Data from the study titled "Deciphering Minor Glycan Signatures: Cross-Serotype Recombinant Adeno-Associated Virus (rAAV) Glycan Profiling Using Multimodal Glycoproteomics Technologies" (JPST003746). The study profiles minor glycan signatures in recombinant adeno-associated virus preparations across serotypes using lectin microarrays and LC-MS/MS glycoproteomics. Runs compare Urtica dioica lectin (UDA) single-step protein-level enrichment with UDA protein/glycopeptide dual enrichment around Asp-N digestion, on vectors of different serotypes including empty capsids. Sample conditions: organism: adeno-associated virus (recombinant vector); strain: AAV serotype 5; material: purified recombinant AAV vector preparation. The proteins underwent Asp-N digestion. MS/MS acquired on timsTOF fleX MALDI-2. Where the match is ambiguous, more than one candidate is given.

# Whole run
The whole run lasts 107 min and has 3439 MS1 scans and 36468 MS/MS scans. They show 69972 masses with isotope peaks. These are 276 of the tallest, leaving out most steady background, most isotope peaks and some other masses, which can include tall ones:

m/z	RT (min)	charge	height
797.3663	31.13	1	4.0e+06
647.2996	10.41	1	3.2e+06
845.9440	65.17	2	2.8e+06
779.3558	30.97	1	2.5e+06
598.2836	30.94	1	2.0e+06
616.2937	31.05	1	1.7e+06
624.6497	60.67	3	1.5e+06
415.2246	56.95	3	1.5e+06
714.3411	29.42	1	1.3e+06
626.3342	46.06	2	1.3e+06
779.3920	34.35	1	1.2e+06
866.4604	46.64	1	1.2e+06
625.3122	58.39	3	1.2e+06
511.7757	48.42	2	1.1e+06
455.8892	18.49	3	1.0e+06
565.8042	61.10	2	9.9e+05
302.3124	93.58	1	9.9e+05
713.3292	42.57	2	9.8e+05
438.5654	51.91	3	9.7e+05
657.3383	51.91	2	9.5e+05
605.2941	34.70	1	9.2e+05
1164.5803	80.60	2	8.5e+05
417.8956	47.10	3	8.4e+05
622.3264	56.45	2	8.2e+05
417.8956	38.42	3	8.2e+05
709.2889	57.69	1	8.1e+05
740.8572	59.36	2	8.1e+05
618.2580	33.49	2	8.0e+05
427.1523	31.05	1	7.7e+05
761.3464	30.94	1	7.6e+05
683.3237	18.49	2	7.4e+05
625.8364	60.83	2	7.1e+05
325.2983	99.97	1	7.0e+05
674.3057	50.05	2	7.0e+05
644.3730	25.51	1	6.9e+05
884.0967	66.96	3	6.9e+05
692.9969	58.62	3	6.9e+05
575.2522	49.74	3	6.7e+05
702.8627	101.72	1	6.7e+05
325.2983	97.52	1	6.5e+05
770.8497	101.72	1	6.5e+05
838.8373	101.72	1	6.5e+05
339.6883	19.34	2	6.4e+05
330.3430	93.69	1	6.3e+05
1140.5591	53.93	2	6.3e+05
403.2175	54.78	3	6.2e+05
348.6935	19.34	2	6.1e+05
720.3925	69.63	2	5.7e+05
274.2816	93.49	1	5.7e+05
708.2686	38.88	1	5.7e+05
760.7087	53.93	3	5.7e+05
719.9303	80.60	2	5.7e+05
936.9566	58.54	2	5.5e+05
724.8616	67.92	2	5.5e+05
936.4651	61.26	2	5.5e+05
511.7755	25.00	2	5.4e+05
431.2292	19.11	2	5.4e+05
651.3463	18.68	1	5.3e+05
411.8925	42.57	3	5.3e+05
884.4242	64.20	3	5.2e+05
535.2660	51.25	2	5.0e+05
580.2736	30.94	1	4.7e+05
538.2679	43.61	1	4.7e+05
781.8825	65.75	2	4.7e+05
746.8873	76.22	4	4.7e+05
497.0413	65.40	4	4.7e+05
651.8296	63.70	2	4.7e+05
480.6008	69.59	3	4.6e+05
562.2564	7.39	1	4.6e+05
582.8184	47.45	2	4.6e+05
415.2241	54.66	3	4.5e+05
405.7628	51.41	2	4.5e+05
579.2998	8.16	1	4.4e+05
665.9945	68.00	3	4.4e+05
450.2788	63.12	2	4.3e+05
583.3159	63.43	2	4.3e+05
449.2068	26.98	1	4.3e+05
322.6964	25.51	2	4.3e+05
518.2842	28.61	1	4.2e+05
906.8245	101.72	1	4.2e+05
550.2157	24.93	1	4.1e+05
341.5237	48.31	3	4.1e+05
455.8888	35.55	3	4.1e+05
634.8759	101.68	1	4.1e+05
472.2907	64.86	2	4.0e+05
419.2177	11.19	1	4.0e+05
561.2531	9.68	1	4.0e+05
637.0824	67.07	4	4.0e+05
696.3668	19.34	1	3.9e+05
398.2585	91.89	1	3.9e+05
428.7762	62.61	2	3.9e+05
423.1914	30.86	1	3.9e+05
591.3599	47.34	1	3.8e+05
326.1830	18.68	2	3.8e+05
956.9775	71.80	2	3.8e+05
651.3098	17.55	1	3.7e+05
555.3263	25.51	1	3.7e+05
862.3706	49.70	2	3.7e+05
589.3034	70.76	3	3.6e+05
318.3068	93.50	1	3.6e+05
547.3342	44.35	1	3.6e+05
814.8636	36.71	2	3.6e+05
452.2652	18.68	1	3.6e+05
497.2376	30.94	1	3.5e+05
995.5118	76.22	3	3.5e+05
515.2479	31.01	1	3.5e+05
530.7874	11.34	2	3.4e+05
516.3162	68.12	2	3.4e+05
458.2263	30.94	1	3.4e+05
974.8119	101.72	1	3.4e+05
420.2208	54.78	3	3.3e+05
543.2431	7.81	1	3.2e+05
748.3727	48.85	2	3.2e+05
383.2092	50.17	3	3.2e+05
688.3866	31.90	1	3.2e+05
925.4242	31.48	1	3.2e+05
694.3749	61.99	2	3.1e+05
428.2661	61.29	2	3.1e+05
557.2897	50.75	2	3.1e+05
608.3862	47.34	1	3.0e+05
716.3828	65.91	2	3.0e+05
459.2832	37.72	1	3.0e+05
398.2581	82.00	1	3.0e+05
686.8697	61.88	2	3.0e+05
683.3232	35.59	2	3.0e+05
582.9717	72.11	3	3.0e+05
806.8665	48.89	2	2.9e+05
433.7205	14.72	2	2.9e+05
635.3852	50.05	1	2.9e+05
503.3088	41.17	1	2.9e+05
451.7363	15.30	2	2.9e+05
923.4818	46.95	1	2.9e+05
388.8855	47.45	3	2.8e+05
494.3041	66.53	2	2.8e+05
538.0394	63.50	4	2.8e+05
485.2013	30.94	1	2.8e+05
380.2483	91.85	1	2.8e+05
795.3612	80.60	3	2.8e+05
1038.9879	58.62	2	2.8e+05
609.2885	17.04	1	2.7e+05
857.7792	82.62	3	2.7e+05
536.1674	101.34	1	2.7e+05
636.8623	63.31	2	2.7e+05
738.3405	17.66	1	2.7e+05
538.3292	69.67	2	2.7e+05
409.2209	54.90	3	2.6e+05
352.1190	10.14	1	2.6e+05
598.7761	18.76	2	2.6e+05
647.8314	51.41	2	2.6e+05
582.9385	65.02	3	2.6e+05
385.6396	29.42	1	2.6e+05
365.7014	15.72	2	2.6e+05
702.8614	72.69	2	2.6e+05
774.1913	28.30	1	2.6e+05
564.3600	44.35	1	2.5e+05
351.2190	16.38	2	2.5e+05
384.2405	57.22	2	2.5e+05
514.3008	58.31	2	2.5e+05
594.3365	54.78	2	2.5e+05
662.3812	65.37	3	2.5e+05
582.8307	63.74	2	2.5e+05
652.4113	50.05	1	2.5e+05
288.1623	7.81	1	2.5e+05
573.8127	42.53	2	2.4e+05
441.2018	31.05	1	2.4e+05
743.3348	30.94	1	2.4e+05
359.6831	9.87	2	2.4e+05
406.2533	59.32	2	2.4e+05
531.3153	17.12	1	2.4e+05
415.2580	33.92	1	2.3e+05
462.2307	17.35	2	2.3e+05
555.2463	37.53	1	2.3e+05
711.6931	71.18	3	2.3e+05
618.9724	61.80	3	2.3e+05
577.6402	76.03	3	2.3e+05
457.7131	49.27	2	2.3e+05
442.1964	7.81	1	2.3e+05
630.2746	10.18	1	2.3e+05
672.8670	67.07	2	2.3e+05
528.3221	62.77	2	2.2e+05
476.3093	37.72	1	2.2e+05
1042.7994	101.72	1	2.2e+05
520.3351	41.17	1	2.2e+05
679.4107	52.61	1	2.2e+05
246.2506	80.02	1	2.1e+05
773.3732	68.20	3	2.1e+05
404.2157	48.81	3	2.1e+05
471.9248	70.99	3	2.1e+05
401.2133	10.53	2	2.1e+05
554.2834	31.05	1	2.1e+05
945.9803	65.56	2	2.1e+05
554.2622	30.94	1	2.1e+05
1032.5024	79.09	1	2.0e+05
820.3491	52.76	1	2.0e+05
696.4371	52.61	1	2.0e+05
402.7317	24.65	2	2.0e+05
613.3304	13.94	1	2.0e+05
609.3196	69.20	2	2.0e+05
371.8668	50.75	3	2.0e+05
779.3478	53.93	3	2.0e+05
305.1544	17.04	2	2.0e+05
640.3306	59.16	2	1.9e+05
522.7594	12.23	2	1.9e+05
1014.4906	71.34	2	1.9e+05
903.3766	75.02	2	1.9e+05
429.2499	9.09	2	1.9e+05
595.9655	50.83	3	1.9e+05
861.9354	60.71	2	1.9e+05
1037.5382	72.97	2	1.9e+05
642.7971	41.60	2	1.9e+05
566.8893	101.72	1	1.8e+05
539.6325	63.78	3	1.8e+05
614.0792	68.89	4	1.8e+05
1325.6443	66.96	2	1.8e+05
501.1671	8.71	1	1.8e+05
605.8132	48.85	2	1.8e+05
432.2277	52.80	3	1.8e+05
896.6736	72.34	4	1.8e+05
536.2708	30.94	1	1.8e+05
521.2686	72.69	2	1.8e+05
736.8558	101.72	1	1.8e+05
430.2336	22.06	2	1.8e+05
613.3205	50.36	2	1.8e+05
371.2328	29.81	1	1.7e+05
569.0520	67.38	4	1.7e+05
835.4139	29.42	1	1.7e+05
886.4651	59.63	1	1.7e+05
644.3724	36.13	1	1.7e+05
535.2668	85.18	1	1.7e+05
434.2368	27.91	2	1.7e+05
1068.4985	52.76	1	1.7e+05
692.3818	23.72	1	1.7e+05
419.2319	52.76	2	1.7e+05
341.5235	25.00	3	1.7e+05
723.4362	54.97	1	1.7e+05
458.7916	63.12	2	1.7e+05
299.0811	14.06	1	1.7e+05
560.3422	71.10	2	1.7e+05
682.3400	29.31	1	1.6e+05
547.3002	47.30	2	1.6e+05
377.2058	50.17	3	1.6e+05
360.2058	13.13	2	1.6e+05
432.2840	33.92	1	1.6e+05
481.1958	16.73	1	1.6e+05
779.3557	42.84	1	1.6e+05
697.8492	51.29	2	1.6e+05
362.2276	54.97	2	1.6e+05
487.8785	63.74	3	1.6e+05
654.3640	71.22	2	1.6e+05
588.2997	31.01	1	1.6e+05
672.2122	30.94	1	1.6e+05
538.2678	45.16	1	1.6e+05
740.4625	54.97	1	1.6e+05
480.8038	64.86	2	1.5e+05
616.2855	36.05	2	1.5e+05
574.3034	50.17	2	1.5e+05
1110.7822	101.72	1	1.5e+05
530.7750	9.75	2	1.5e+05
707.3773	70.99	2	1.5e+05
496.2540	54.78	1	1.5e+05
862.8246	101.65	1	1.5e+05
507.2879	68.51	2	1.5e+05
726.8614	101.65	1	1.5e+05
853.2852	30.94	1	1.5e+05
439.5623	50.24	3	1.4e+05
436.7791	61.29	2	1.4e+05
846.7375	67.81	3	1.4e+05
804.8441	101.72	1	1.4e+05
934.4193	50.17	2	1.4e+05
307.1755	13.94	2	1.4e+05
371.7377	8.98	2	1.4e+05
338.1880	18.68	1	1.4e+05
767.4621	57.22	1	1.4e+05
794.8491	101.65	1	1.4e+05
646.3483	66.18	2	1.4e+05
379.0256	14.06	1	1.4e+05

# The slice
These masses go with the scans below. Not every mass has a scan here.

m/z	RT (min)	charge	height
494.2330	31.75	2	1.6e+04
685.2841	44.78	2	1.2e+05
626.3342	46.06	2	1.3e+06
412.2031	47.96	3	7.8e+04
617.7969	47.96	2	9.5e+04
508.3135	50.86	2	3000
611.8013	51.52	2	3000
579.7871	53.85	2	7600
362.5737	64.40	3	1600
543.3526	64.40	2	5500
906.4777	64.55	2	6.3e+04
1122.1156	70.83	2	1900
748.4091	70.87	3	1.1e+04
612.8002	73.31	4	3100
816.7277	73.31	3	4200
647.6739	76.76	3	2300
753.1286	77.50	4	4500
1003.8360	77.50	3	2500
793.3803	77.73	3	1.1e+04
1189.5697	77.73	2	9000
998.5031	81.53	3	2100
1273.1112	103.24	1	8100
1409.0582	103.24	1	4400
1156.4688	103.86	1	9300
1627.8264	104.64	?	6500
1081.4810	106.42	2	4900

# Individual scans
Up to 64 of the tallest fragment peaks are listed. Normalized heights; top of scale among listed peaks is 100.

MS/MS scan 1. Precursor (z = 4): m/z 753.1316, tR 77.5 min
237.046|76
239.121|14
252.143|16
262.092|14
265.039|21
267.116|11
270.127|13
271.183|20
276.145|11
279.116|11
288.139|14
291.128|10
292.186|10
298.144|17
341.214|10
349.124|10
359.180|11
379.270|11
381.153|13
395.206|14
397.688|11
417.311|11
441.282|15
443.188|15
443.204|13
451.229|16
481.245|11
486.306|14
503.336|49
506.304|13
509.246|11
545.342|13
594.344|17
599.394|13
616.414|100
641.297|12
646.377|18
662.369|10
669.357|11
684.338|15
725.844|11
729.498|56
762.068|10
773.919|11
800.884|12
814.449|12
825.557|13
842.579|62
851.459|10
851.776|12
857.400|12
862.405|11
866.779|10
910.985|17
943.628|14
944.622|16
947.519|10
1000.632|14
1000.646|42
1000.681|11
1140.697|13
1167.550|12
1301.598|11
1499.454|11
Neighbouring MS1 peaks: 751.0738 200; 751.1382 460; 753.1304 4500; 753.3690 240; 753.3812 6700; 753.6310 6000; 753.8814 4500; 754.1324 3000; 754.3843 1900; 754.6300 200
Fragment ions: 395.206 is int(HSLG) | 486.306 is y4-NH3 | 503.336 is y4 | 594.344 is y11-NH3++ | 599.394 is y5-NH3 | 616.414 is y5 | 646.377 is y12++ | 729.498 is y6 | 773.919 is y16-NH3++ | 825.557 is y7-NH3 | 842.579 is y7 | 910.985 is y19++ | 943.628 is y8 | 1000.646 is y9
Call: DC[+45.9877]LQGFQLTHSLGGGTGSGM[+15.9949]GTLLISKIR, fair; alternatively DC[+45.9877]LQGFQLTHSLGGGTGSGM[+15.9949]GTLLLSKIR, speculative

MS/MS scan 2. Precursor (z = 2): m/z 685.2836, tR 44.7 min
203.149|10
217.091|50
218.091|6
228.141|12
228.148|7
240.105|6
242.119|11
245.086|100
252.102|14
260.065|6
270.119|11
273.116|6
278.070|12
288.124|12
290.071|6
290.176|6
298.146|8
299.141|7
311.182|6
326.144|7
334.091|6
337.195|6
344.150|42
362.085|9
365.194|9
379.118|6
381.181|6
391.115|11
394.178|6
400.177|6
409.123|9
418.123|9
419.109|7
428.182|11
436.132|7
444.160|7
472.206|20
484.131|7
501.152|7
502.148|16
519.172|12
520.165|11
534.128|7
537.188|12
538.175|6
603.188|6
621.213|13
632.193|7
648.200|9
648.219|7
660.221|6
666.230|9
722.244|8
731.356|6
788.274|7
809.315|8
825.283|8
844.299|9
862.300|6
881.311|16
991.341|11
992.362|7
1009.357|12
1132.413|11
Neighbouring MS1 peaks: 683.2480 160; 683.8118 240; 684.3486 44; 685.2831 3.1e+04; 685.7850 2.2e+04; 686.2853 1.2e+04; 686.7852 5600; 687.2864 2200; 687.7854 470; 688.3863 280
Fragment ions: 290.176 is y3 | 326.144 is b3-H2O | 344.150 is b3 | 472.206 is b4 | 603.188 is b5-H2O | 621.213 is b5 | 722.244 is b6 | 731.356 is y8-H2O | 862.300 is b8-H2O | 991.341 is b9-H2O | 992.362 is b9-NH3 | 1009.357 is b9
Call: DEVQC[+45.9877]TGTEASLA, good

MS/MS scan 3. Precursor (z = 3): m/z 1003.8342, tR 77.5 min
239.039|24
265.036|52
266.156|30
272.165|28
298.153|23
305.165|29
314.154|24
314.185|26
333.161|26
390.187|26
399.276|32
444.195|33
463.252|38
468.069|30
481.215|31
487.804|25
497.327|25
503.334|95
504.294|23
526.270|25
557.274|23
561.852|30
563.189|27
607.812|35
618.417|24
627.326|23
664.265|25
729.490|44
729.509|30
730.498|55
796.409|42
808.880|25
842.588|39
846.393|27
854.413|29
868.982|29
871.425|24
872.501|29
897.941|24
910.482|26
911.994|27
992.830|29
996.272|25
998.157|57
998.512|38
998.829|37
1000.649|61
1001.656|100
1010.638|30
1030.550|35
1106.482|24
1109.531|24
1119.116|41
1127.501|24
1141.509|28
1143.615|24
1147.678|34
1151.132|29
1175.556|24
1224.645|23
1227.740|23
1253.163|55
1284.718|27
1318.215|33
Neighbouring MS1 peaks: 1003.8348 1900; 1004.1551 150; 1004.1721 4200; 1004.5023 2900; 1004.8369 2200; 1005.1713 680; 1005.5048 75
Fragment ions: 265.036 is b2 | 399.276 is y3-NH3 | 503.334 is y4 | 563.189 is b5 | 729.490 is y6 | 842.588 is y7 | 998.157 is p-NH3+++ | 1000.649 is y9 | 1147.678 is y10 | 1227.740 is y12-CH4SO
Call: DC[+45.9877]LQGFQLTHSLGGGTGSGM[+15.9949]GTLLISKIR, fair; alternatively DC[+45.9877]LQGFQLTHSLGGGTGSGM[+15.9949]GTLLLSKIR, speculative

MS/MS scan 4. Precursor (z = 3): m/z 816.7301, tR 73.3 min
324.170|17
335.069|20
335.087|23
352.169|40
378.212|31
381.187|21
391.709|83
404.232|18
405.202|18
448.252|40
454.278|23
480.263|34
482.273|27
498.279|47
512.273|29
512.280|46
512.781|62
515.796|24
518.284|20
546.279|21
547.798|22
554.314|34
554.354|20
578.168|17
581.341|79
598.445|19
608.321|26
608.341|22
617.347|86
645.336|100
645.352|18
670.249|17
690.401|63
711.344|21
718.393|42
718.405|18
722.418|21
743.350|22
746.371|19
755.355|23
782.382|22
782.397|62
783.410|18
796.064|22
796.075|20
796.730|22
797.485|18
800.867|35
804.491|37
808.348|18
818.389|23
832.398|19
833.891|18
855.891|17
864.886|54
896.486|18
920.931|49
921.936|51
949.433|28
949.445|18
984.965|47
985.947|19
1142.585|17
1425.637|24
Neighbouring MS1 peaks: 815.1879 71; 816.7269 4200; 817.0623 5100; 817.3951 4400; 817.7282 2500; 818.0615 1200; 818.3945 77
Fragment ions: 335.087 is int(GQC[+45.9877]) | 352.169 is y2 | 391.709 is b6++ | 404.232 is int(GAKF) | 448.252 is b7++ | 480.263 is y3 | 482.273 is b4-CH4SO | 512.273 is b8++ | 546.279 is b4 | 547.798 is b9++ | 581.341 is b5-CH4SO | 608.321 is y5 | 617.347 is a5 | 645.336 is b5 | 718.405 is b6-CH4SO | 743.350 is b13++ | 782.397 is b6 | 833.891 is y15++ | 855.891 is b15-NH3++ | 920.931 is b16++ | 949.445 is b17++ | 984.965 is b18++ | 1425.637 is y13
Call: M[+15.9949]REIVHIQAGQC[+45.9877]GNQIGAKFW, tentative; alternatively M[+15.9949]REIVHLQAGQC[+45.9877]GNQIGAKFW, tentative

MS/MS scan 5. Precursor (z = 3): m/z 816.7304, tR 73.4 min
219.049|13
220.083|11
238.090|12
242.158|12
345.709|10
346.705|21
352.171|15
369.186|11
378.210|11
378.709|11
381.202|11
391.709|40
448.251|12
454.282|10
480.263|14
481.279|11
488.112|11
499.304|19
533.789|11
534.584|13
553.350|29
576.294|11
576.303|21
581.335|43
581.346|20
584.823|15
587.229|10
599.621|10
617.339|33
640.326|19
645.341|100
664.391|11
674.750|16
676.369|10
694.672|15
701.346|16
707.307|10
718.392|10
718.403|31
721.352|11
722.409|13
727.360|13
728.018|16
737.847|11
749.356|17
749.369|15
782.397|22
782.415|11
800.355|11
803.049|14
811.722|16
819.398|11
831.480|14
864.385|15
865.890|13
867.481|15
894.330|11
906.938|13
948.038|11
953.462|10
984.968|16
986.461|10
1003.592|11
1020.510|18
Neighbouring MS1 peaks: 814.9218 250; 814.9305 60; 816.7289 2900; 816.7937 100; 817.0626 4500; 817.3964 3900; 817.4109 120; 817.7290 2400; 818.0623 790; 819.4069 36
Fragment ions: 352.171 is y2 | 369.186 is b3-CH4SO | 391.709 is b6++ | 448.251 is b7++ | 480.263 is y3 | 576.303 is b10++ | 581.346 is b5-CH4SO | 640.326 is b11++ | 645.341 is b5 | 718.403 is b6-CH4SO | 782.397 is b6 | 800.355 is b14++ | 831.480 is b7-CH4SO | 864.385 is b15++ | 984.968 is b18++ | 1020.510 is y9
Call: M[+15.9949]REIVHIQAGQC[+45.9877]GNQIGAKFW, tentative; alternatively M[+15.9949]REIVHLQAGQC[+45.9877]GNQIGAKFW, tentative

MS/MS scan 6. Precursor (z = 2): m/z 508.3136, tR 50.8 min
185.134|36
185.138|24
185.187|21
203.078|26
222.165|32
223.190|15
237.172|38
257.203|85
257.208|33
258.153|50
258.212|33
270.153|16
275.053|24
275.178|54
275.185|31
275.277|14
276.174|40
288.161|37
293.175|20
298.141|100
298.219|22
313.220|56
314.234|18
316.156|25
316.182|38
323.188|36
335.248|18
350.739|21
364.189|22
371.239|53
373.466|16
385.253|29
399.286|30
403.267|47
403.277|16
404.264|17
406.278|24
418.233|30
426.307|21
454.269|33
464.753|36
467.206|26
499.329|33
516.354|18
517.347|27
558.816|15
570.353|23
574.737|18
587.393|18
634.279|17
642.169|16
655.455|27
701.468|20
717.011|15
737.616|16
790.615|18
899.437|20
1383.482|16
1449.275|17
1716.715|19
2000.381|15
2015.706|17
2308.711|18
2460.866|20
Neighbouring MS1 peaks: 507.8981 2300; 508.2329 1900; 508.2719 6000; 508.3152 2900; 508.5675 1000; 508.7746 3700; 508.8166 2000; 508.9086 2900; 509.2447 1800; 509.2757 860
Fragment ions: 275.178 is y2 | 288.161 is a3 | 298.141 is b3-H2O | 316.156 is b3 | 350.739 is y6++ | 403.267 is y3 | 499.329 is y4-NH3 | 516.354 is y4 | 570.353 is y5-NH3 | 587.393 is y5
Call: DSILAIKKQ, firm

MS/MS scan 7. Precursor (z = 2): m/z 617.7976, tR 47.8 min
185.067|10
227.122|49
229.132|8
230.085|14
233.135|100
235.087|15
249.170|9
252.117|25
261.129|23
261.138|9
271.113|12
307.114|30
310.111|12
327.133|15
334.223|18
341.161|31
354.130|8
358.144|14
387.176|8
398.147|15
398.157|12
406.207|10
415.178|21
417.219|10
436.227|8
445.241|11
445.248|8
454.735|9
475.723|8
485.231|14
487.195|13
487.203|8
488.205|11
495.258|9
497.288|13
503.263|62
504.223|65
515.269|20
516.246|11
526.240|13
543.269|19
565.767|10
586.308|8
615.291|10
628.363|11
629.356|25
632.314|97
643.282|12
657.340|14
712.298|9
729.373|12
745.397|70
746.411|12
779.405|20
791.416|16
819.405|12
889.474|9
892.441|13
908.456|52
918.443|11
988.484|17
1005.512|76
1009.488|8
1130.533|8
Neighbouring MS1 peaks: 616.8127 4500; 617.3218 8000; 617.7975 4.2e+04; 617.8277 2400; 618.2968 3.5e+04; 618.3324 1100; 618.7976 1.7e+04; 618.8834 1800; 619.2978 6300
Fragment ions: 327.133 is b3 | 341.161 is y3 | 406.207 is int(KYN) | 454.735 is y7++ | 487.195 is y4-NH3 | 503.263 is y8++ | 504.223 is y4 | 543.269 is int(KYNH) | 615.291 is y5-NH3 | 632.314 is y5 | 745.397 is y6 | 779.405 is int(PYLKYN) | 908.456 is y7 | 988.484 is y8-NH3 | 1005.512 is y8
Call: DNPYLKYNHA, firm

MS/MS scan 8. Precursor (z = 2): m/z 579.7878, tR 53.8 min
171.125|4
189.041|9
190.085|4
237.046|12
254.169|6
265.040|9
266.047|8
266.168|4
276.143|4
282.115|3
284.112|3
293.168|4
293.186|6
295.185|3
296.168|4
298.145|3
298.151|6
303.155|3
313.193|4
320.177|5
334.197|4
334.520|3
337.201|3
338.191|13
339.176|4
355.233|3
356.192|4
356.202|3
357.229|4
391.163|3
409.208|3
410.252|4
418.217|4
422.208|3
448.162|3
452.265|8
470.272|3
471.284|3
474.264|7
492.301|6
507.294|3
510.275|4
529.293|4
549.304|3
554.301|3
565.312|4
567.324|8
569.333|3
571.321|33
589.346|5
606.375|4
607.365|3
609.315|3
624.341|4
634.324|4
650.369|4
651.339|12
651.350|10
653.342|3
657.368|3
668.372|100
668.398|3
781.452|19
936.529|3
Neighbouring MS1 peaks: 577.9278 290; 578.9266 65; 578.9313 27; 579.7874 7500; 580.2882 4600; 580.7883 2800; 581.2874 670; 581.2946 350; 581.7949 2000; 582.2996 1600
Fragment ions: 356.192 is y3-NH3 | 452.265 is int(PPTR) | 474.264 is y4 | 554.301 is y5-NH3 | 571.321 is y5 | 650.369 is y6-H2O | 651.350 is y6-NH3 | 668.372 is y6 | 781.452 is y7
Call: DC[+45.9877]ILPPTRPT, good

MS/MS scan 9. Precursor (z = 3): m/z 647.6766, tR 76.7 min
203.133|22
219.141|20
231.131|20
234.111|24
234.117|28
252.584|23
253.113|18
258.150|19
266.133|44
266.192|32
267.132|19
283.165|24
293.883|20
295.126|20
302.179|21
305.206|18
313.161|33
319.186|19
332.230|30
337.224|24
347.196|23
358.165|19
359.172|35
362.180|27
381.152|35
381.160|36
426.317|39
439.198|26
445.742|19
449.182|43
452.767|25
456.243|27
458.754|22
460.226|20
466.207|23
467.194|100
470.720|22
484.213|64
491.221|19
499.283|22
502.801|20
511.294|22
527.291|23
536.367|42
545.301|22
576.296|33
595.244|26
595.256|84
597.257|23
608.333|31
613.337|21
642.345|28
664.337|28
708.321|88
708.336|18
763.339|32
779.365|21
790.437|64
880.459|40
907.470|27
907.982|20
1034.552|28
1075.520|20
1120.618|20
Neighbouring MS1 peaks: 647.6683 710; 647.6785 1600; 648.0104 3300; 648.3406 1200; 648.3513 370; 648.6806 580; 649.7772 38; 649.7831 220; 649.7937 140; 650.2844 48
Fragment ions: 234.111 is y2 | 381.152 is int(DHQ) | 439.198 is a4 | 449.182 is b4-H2O | 467.194 is b4 | 545.301 is y5-NH3 | 576.296 is b10++ | 595.244 is b5 | 608.333 is y11-H2O++ | 708.336 is b6 | 779.365 is b7 | 790.437 is y7 | 907.470 is b8 | 1034.552 is y9
Call: DVDHQIAKLMVELSKSQ, good

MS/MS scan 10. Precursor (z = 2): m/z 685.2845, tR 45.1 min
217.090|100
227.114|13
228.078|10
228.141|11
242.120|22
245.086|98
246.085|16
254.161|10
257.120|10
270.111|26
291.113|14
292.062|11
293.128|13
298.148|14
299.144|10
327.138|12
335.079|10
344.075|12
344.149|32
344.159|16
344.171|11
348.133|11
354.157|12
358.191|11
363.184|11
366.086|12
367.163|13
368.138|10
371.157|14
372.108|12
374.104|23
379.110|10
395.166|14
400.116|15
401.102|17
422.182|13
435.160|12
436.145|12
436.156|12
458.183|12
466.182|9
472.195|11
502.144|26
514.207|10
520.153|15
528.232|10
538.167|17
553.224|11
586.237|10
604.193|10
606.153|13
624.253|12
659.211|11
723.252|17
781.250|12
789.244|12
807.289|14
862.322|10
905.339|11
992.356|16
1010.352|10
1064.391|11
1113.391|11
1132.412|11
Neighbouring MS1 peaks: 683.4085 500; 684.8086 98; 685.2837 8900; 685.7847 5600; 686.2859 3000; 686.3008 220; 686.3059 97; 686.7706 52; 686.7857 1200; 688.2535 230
Fragment ions: 344.149 is b3 | 472.195 is b4 | 862.322 is b8-H2O
Call: DEVQC[+45.9877]TGTEASLA, tentative

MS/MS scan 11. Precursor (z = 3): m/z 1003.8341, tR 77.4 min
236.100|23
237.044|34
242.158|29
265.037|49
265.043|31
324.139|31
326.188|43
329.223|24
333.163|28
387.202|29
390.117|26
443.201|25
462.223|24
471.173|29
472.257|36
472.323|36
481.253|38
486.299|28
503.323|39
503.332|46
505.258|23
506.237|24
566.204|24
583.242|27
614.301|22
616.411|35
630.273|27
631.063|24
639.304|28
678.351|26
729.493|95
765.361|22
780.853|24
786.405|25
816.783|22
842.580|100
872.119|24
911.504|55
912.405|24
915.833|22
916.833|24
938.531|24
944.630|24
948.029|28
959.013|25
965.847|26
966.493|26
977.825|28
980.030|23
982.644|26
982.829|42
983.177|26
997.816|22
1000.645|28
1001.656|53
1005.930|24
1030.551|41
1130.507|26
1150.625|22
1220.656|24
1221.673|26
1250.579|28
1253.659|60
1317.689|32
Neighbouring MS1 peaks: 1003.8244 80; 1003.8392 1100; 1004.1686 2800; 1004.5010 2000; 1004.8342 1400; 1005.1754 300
Fragment ions: 472.323 is y8++ | 486.299 is y4-NH3 | 503.332 is y4 | 616.411 is y5 | 630.273 is b11-NH3++ | 729.493 is y6 | 780.853 is b15++ | 842.580 is y7 | 915.833 is y27+++ | 982.644 is y9-H2O | 997.816 is p-H2O+++ | 1000.645 is y9 | 1150.625 is y23++
Call: DC[+45.9877]LQGFQLTHSLGGGTGSGM[+15.9949]GTLLISKIR, fair; alternatively DC[+45.9877]LQGFQLTHSLGGGTGSGM[+15.9949]GTLLLSKIR, speculative

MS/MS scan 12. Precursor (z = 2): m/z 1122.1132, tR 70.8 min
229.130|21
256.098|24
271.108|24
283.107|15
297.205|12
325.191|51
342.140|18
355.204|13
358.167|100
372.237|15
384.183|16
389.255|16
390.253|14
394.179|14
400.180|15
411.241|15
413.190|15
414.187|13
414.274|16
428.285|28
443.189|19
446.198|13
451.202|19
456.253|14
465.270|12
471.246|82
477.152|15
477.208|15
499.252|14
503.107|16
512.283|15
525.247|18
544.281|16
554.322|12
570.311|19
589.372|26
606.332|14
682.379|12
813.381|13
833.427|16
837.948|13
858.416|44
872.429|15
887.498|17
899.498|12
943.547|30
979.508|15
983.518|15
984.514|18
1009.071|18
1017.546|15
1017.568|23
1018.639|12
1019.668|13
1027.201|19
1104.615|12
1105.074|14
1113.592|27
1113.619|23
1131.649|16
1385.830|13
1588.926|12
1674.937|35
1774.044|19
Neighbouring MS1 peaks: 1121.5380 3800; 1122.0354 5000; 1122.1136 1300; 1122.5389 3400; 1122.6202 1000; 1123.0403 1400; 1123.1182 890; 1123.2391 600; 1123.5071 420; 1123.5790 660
Fragment ions: 358.167 is b3 | 389.255 is y3 | 471.246 is b4 | 570.311 is b5 | 589.372 is y5 | 858.416 is b8 | 943.547 is y18++ | 983.518 is b19-NH3++ | 1017.568 is y9 | 1113.592 is b11 | 1113.619 is y10-NH3 | 1385.830 is y13
Call: DIELVSNSAALIQQATTVKNK, good

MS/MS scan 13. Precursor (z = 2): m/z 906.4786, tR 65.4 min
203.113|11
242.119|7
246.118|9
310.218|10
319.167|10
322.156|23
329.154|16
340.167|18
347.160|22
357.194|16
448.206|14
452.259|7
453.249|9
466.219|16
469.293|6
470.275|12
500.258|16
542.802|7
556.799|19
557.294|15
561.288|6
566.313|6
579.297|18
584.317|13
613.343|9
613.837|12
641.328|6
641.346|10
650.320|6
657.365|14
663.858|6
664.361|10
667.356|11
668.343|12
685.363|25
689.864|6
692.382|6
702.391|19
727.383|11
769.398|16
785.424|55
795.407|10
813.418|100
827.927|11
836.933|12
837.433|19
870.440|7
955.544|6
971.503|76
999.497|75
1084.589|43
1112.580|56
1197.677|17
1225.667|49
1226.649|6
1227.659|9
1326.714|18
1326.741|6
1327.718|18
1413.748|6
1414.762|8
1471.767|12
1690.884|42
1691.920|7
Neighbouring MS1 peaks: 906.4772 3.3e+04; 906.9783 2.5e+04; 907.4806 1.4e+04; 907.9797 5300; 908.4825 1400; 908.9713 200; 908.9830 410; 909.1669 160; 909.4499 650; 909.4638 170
Fragment ions: 663.858 is y13++ | 664.361 is y13++ isotope | 692.382 is b14++ | 785.424 is y8 | 1197.677 is y12 | 1326.714 is y13 | 1326.741 is b13 | 1327.718 is y13 isotope | 1413.748 is y14 | 1414.762 is y14 isotope
Call: DGILSERGKALVSGVSSH, good

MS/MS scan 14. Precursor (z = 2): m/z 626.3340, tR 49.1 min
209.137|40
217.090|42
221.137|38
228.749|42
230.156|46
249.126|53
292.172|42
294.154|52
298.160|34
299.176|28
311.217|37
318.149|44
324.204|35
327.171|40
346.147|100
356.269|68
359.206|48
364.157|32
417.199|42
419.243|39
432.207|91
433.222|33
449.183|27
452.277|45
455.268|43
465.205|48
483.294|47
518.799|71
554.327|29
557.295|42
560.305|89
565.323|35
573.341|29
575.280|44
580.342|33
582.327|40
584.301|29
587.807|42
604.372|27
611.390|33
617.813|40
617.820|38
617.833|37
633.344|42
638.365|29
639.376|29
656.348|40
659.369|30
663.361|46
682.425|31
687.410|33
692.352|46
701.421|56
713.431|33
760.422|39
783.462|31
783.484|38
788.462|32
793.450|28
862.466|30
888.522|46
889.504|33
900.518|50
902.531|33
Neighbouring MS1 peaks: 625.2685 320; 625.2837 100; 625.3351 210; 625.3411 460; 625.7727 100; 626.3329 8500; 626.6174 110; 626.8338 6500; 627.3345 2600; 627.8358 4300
Fragment ions: 364.157 is b3 | 432.207 is y5 | 465.205 is b4 | 560.305 is y6 | 575.280 is b5-H2O | 617.820 is p-NH3++ | 659.369 is y7 | 692.352 is b6 | 888.522 is y9
Call: DTFTKVKPSAAS, tentative

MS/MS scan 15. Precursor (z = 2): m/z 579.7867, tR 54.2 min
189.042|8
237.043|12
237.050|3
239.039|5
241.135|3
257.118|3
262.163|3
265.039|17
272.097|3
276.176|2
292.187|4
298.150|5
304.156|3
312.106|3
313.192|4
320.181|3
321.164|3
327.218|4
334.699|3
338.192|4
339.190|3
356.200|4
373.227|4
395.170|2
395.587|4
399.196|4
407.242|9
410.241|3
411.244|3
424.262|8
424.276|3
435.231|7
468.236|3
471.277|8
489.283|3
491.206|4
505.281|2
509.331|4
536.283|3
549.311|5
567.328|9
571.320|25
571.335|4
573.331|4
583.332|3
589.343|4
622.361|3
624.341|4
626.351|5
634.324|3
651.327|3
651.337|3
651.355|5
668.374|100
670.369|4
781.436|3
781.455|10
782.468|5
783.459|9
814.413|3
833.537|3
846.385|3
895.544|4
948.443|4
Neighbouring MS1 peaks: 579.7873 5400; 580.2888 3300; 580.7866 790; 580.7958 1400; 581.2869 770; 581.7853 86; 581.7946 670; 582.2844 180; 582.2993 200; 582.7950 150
The same precursor as scan 8 and at about the same time. Recurring here: that scan's y5, y6 and y7.
Fragment ions: 356.200 is y3-NH3 | 373.227 is y3 | 491.206 is b4 | 571.320 is y5 | 651.355 is y6-NH3 | 668.374 is y6 | 781.455 is y7
Call: DC[+45.9877]ILPPTRPT, good

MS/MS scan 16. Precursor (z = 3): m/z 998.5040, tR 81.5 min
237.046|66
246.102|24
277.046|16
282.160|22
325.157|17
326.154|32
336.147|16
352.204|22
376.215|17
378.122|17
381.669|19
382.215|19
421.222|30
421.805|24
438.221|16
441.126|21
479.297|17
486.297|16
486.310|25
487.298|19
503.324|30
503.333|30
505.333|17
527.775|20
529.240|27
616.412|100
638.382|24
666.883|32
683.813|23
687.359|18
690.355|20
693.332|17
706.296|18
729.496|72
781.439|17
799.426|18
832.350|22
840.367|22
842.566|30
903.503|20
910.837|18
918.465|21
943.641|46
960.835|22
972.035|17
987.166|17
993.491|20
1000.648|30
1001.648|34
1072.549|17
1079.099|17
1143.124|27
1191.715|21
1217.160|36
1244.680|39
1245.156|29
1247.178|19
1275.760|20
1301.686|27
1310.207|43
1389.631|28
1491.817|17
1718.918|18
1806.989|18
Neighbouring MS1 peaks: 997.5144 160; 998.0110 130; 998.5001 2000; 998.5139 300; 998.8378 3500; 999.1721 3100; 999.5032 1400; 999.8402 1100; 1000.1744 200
Fragment ions: 378.122 is b3 | 486.310 is y4-NH3 | 503.333 is y4 | 616.412 is y5 | 638.382 is y12++ | 666.883 is y13++ | 729.496 is y6 | 842.566 is y7 | 943.641 is y8 | 1000.648 is y9 | 1001.648 is y9 isotope | 1244.680 is y25++ | 1275.760 is y12 | 1389.631 is b12
Call: DC[+45.9877]LQGFQLTHSLGGGTGSGMGTLLISKIR, fair; alternatively DC[+45.9877]LQGFQLTHSLGGGTGSGMGTLLLSKIR, speculative

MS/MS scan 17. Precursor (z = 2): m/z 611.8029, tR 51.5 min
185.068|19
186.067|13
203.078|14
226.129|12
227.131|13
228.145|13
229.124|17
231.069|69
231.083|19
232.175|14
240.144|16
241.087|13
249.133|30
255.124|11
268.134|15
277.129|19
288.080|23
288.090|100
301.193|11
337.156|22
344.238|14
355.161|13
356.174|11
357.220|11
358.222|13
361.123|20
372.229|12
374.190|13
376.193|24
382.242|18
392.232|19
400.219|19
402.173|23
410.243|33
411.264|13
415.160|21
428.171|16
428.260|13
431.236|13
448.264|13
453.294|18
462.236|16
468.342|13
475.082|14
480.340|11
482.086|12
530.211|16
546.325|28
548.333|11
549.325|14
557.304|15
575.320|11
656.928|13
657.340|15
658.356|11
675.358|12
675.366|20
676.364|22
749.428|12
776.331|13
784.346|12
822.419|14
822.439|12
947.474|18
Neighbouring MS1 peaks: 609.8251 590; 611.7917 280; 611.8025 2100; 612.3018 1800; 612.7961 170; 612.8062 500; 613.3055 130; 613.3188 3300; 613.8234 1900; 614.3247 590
Fragment ions: 288.080 is b3 | 546.325 is y6 | 675.366 is y7 | 776.331 is b7 | 822.439 is y8
Call: DDGIFEVKATAG, good

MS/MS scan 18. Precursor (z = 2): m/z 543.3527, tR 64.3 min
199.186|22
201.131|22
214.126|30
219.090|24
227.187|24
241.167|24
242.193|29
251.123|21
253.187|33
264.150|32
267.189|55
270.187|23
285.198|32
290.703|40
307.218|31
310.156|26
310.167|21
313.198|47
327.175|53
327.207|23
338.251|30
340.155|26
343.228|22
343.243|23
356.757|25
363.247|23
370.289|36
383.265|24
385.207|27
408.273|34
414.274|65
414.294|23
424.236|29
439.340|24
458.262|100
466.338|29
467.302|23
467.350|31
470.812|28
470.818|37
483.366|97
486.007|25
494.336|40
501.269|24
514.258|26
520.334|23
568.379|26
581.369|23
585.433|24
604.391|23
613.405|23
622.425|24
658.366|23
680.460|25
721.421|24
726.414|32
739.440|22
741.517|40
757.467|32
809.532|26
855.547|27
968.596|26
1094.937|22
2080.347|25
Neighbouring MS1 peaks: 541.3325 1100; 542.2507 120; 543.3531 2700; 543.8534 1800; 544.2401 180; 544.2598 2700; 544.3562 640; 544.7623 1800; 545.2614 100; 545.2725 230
Fragment ions: 458.262 is b4 | 739.440 is b7-NH3 | 741.517 is y7 | 968.596 is b9
Call: DTKLIKGVIV, good

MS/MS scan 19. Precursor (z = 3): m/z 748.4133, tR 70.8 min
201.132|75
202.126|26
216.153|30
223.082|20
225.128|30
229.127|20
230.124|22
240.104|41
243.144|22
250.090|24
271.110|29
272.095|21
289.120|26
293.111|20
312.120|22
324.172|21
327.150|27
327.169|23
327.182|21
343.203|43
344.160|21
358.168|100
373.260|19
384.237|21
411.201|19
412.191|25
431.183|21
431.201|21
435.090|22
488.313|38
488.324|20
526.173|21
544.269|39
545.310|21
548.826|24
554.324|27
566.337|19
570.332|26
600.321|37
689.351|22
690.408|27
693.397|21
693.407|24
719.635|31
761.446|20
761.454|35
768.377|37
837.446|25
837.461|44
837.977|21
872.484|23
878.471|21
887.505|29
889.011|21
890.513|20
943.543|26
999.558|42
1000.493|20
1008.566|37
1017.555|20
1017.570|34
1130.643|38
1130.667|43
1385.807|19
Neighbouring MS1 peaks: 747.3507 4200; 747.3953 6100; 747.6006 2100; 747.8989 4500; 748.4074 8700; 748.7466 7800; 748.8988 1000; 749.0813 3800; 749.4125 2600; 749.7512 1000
The same neutral mass as scan 12, at another charge and at about the same time. Recurring here: that scan's b3, y9, y13 and y18++.
Fragment ions: 243.144 is y2-H2O | 358.168 is b3 | 488.324 is y4 | 690.408 is y6 | 693.407 is y13++ | 761.454 is y7 | 837.461 is y16++ | 872.484 is y8-NH3 | 878.471 is y17-NH3++ | 943.543 is y18++ | 999.558 is y9-H2O | 1000.493 is b10 | 1017.570 is y9 | 1130.643 is y10 | 1385.807 is y13
Call: DIELVSNSAALIQQATTVKNK, good

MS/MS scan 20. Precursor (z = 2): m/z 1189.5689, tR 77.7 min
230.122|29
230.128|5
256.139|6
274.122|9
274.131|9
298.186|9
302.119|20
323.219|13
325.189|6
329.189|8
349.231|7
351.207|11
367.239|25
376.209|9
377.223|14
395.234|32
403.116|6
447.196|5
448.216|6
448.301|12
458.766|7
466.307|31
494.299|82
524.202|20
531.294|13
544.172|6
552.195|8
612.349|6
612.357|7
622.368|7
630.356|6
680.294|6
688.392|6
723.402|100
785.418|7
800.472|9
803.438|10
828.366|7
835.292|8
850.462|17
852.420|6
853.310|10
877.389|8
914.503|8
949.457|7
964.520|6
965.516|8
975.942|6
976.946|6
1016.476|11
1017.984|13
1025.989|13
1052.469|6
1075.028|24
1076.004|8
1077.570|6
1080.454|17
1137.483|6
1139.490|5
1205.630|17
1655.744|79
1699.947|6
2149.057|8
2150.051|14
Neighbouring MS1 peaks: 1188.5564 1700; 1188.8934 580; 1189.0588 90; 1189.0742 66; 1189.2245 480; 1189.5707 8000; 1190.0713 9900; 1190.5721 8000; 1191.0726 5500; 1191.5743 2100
Fragment ions: 274.122 is a2 | 302.119 is b2 | 494.299 is int(PPTVV) | 531.294 is int(PTGFK) | 723.402 is y8 | 828.366 is b14++ | 835.292 is b7-H2O | 853.310 is b7 | 964.520 is y19++ | 975.942 is b17++ | 1016.476 is b18-H2O++ | 1052.469 is a9 | 1075.028 is b19++ | 1080.454 is b9 | 1137.483 is b10 | 1655.744 is b14 | 2149.057 is b19 | 2150.051 is b19 isotope
Call: DWC[+45.9877]PTGFKVGINYQPPTVVPGG, good

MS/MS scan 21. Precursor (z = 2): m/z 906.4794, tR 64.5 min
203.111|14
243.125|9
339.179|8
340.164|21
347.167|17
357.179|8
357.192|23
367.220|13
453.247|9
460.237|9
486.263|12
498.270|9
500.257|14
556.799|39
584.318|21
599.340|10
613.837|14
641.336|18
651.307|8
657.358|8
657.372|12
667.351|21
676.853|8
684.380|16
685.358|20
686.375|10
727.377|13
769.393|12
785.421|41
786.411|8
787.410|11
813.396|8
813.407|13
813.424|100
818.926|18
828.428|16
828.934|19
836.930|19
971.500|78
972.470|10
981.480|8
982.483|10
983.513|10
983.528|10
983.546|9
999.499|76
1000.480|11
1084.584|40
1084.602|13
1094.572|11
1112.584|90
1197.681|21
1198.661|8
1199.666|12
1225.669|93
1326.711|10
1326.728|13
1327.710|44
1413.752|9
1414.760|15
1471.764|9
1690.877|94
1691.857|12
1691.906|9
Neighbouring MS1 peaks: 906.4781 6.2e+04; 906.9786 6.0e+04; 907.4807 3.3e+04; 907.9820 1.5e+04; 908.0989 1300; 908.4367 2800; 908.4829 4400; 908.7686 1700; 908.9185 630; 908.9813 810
The same precursor as scan 13. The peaks in common include scan 13's b13, y8, y12, y13 and y14.
Fragment ions: 486.263 is b5 | 599.340 is y12++ | 785.421 is y8 | 828.428 is b8 | 828.934 is b17++ | 1197.681 is y12 | 1326.711 is y13 | 1326.728 is b13 | 1413.752 is y14 | 1414.760 is y14 isotope
Call: DGILSERGKALVSGVSSH, good

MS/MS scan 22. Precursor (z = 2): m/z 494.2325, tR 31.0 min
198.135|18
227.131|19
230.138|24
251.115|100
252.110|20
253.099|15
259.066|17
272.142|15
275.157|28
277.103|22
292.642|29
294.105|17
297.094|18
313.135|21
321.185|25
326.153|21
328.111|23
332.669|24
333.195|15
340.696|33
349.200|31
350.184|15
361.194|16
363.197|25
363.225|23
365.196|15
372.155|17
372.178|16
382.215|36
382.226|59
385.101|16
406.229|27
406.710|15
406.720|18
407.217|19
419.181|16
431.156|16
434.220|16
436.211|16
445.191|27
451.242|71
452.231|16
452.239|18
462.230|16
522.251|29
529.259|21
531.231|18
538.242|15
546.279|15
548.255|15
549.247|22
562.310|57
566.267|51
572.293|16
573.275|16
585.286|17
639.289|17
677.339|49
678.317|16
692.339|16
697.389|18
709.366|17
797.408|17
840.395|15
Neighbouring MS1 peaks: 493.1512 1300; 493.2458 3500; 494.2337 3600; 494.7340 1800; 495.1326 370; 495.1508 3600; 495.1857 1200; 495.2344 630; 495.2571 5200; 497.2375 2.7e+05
Fragment ions: 531.231 is b4-H2O | 549.247 is b4 | 677.339 is b5 | 692.339 is y5-NH3 | 709.366 is y5 | 840.395 is b6
Call: DYRNKYE, good

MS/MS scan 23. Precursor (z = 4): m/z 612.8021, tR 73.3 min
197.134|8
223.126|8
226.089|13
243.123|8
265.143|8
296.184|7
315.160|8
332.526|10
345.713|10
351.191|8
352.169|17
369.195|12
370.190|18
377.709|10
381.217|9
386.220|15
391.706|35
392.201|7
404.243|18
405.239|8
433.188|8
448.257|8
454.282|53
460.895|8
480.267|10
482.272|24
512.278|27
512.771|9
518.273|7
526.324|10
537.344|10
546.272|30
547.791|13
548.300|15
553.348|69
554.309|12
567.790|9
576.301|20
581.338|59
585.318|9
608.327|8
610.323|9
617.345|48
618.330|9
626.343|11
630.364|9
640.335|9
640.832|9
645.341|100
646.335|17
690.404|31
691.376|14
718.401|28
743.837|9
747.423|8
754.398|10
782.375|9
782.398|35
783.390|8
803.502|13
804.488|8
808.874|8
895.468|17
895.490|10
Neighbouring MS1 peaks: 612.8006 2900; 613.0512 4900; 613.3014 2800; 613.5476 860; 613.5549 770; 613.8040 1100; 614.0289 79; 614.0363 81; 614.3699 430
Fragment ions: 352.169 is y2 | 391.706 is b6++ | 433.188 is b3 | 480.267 is y3 | 482.272 is b4-CH4SO | 512.278 is b8++ | 546.272 is b4 | 547.791 is b9++ | 567.790 is b10-NH3++ | 576.301 is b10++ | 608.327 is y5 | 617.345 is a5 | 640.335 is b11++ | 640.832 is b11++ isotope | 645.341 is b5 | 718.401 is b6-CH4SO | 782.398 is b6 | 895.490 is b7
Call: M[+15.9949]REIVHIQAGQC[+45.9877]GNQIGAKFW, tentative; alternatively M[+15.9949]REIVHLQAGQC[+45.9877]GNQIGAKFW, tentative

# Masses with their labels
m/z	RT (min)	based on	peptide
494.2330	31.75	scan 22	DYRNKYE
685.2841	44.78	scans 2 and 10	DEVQC[+45.9877]TGTEASLA
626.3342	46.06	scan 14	DTFTKVKPSAAS (only a guess)
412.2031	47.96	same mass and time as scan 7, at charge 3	DNPYLKYNHA
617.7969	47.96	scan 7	DNPYLKYNHA
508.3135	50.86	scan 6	DSILAIKKQ
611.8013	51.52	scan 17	DDGIFEVKATAG
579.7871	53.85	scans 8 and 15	DC[+45.9877]ILPPTRPT
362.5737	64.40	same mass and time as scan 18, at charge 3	DTKLIKGVIV
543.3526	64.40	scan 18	DTKLIKGVIV
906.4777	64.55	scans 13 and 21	DGILSERGKALVSGVSSH
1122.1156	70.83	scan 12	DIELVSNSAALIQQATTVKNK
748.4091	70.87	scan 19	DIELVSNSAALIQQATTVKNK
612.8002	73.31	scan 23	M[+15.9949]REIVHIQAGQC[+45.9877]GNQIGAKFW (I or L uncertain)
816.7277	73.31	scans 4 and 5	M[+15.9949]REIVHIQAGQC[+45.9877]GNQIGAKFW (I or L uncertain)
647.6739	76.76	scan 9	DVDHQIAKLMVELSKSQ
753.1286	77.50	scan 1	DC[+45.9877]LQGFQLTHSLGGGTGSGM[+15.9949]GTLLISKIR (I or L uncertain)
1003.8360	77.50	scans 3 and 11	DC[+45.9877]LQGFQLTHSLGGGTGSGM[+15.9949]GTLLISKIR (I or L uncertain)
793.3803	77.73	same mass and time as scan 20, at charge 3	DWC[+45.9877]PTGFKVGINYQPPTVVPGG
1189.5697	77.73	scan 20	DWC[+45.9877]PTGFKVGINYQPPTVVPGG
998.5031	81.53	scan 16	DC[+45.9877]LQGFQLTHSLGGGTGSGMGTLLISKIR (I or L uncertain)
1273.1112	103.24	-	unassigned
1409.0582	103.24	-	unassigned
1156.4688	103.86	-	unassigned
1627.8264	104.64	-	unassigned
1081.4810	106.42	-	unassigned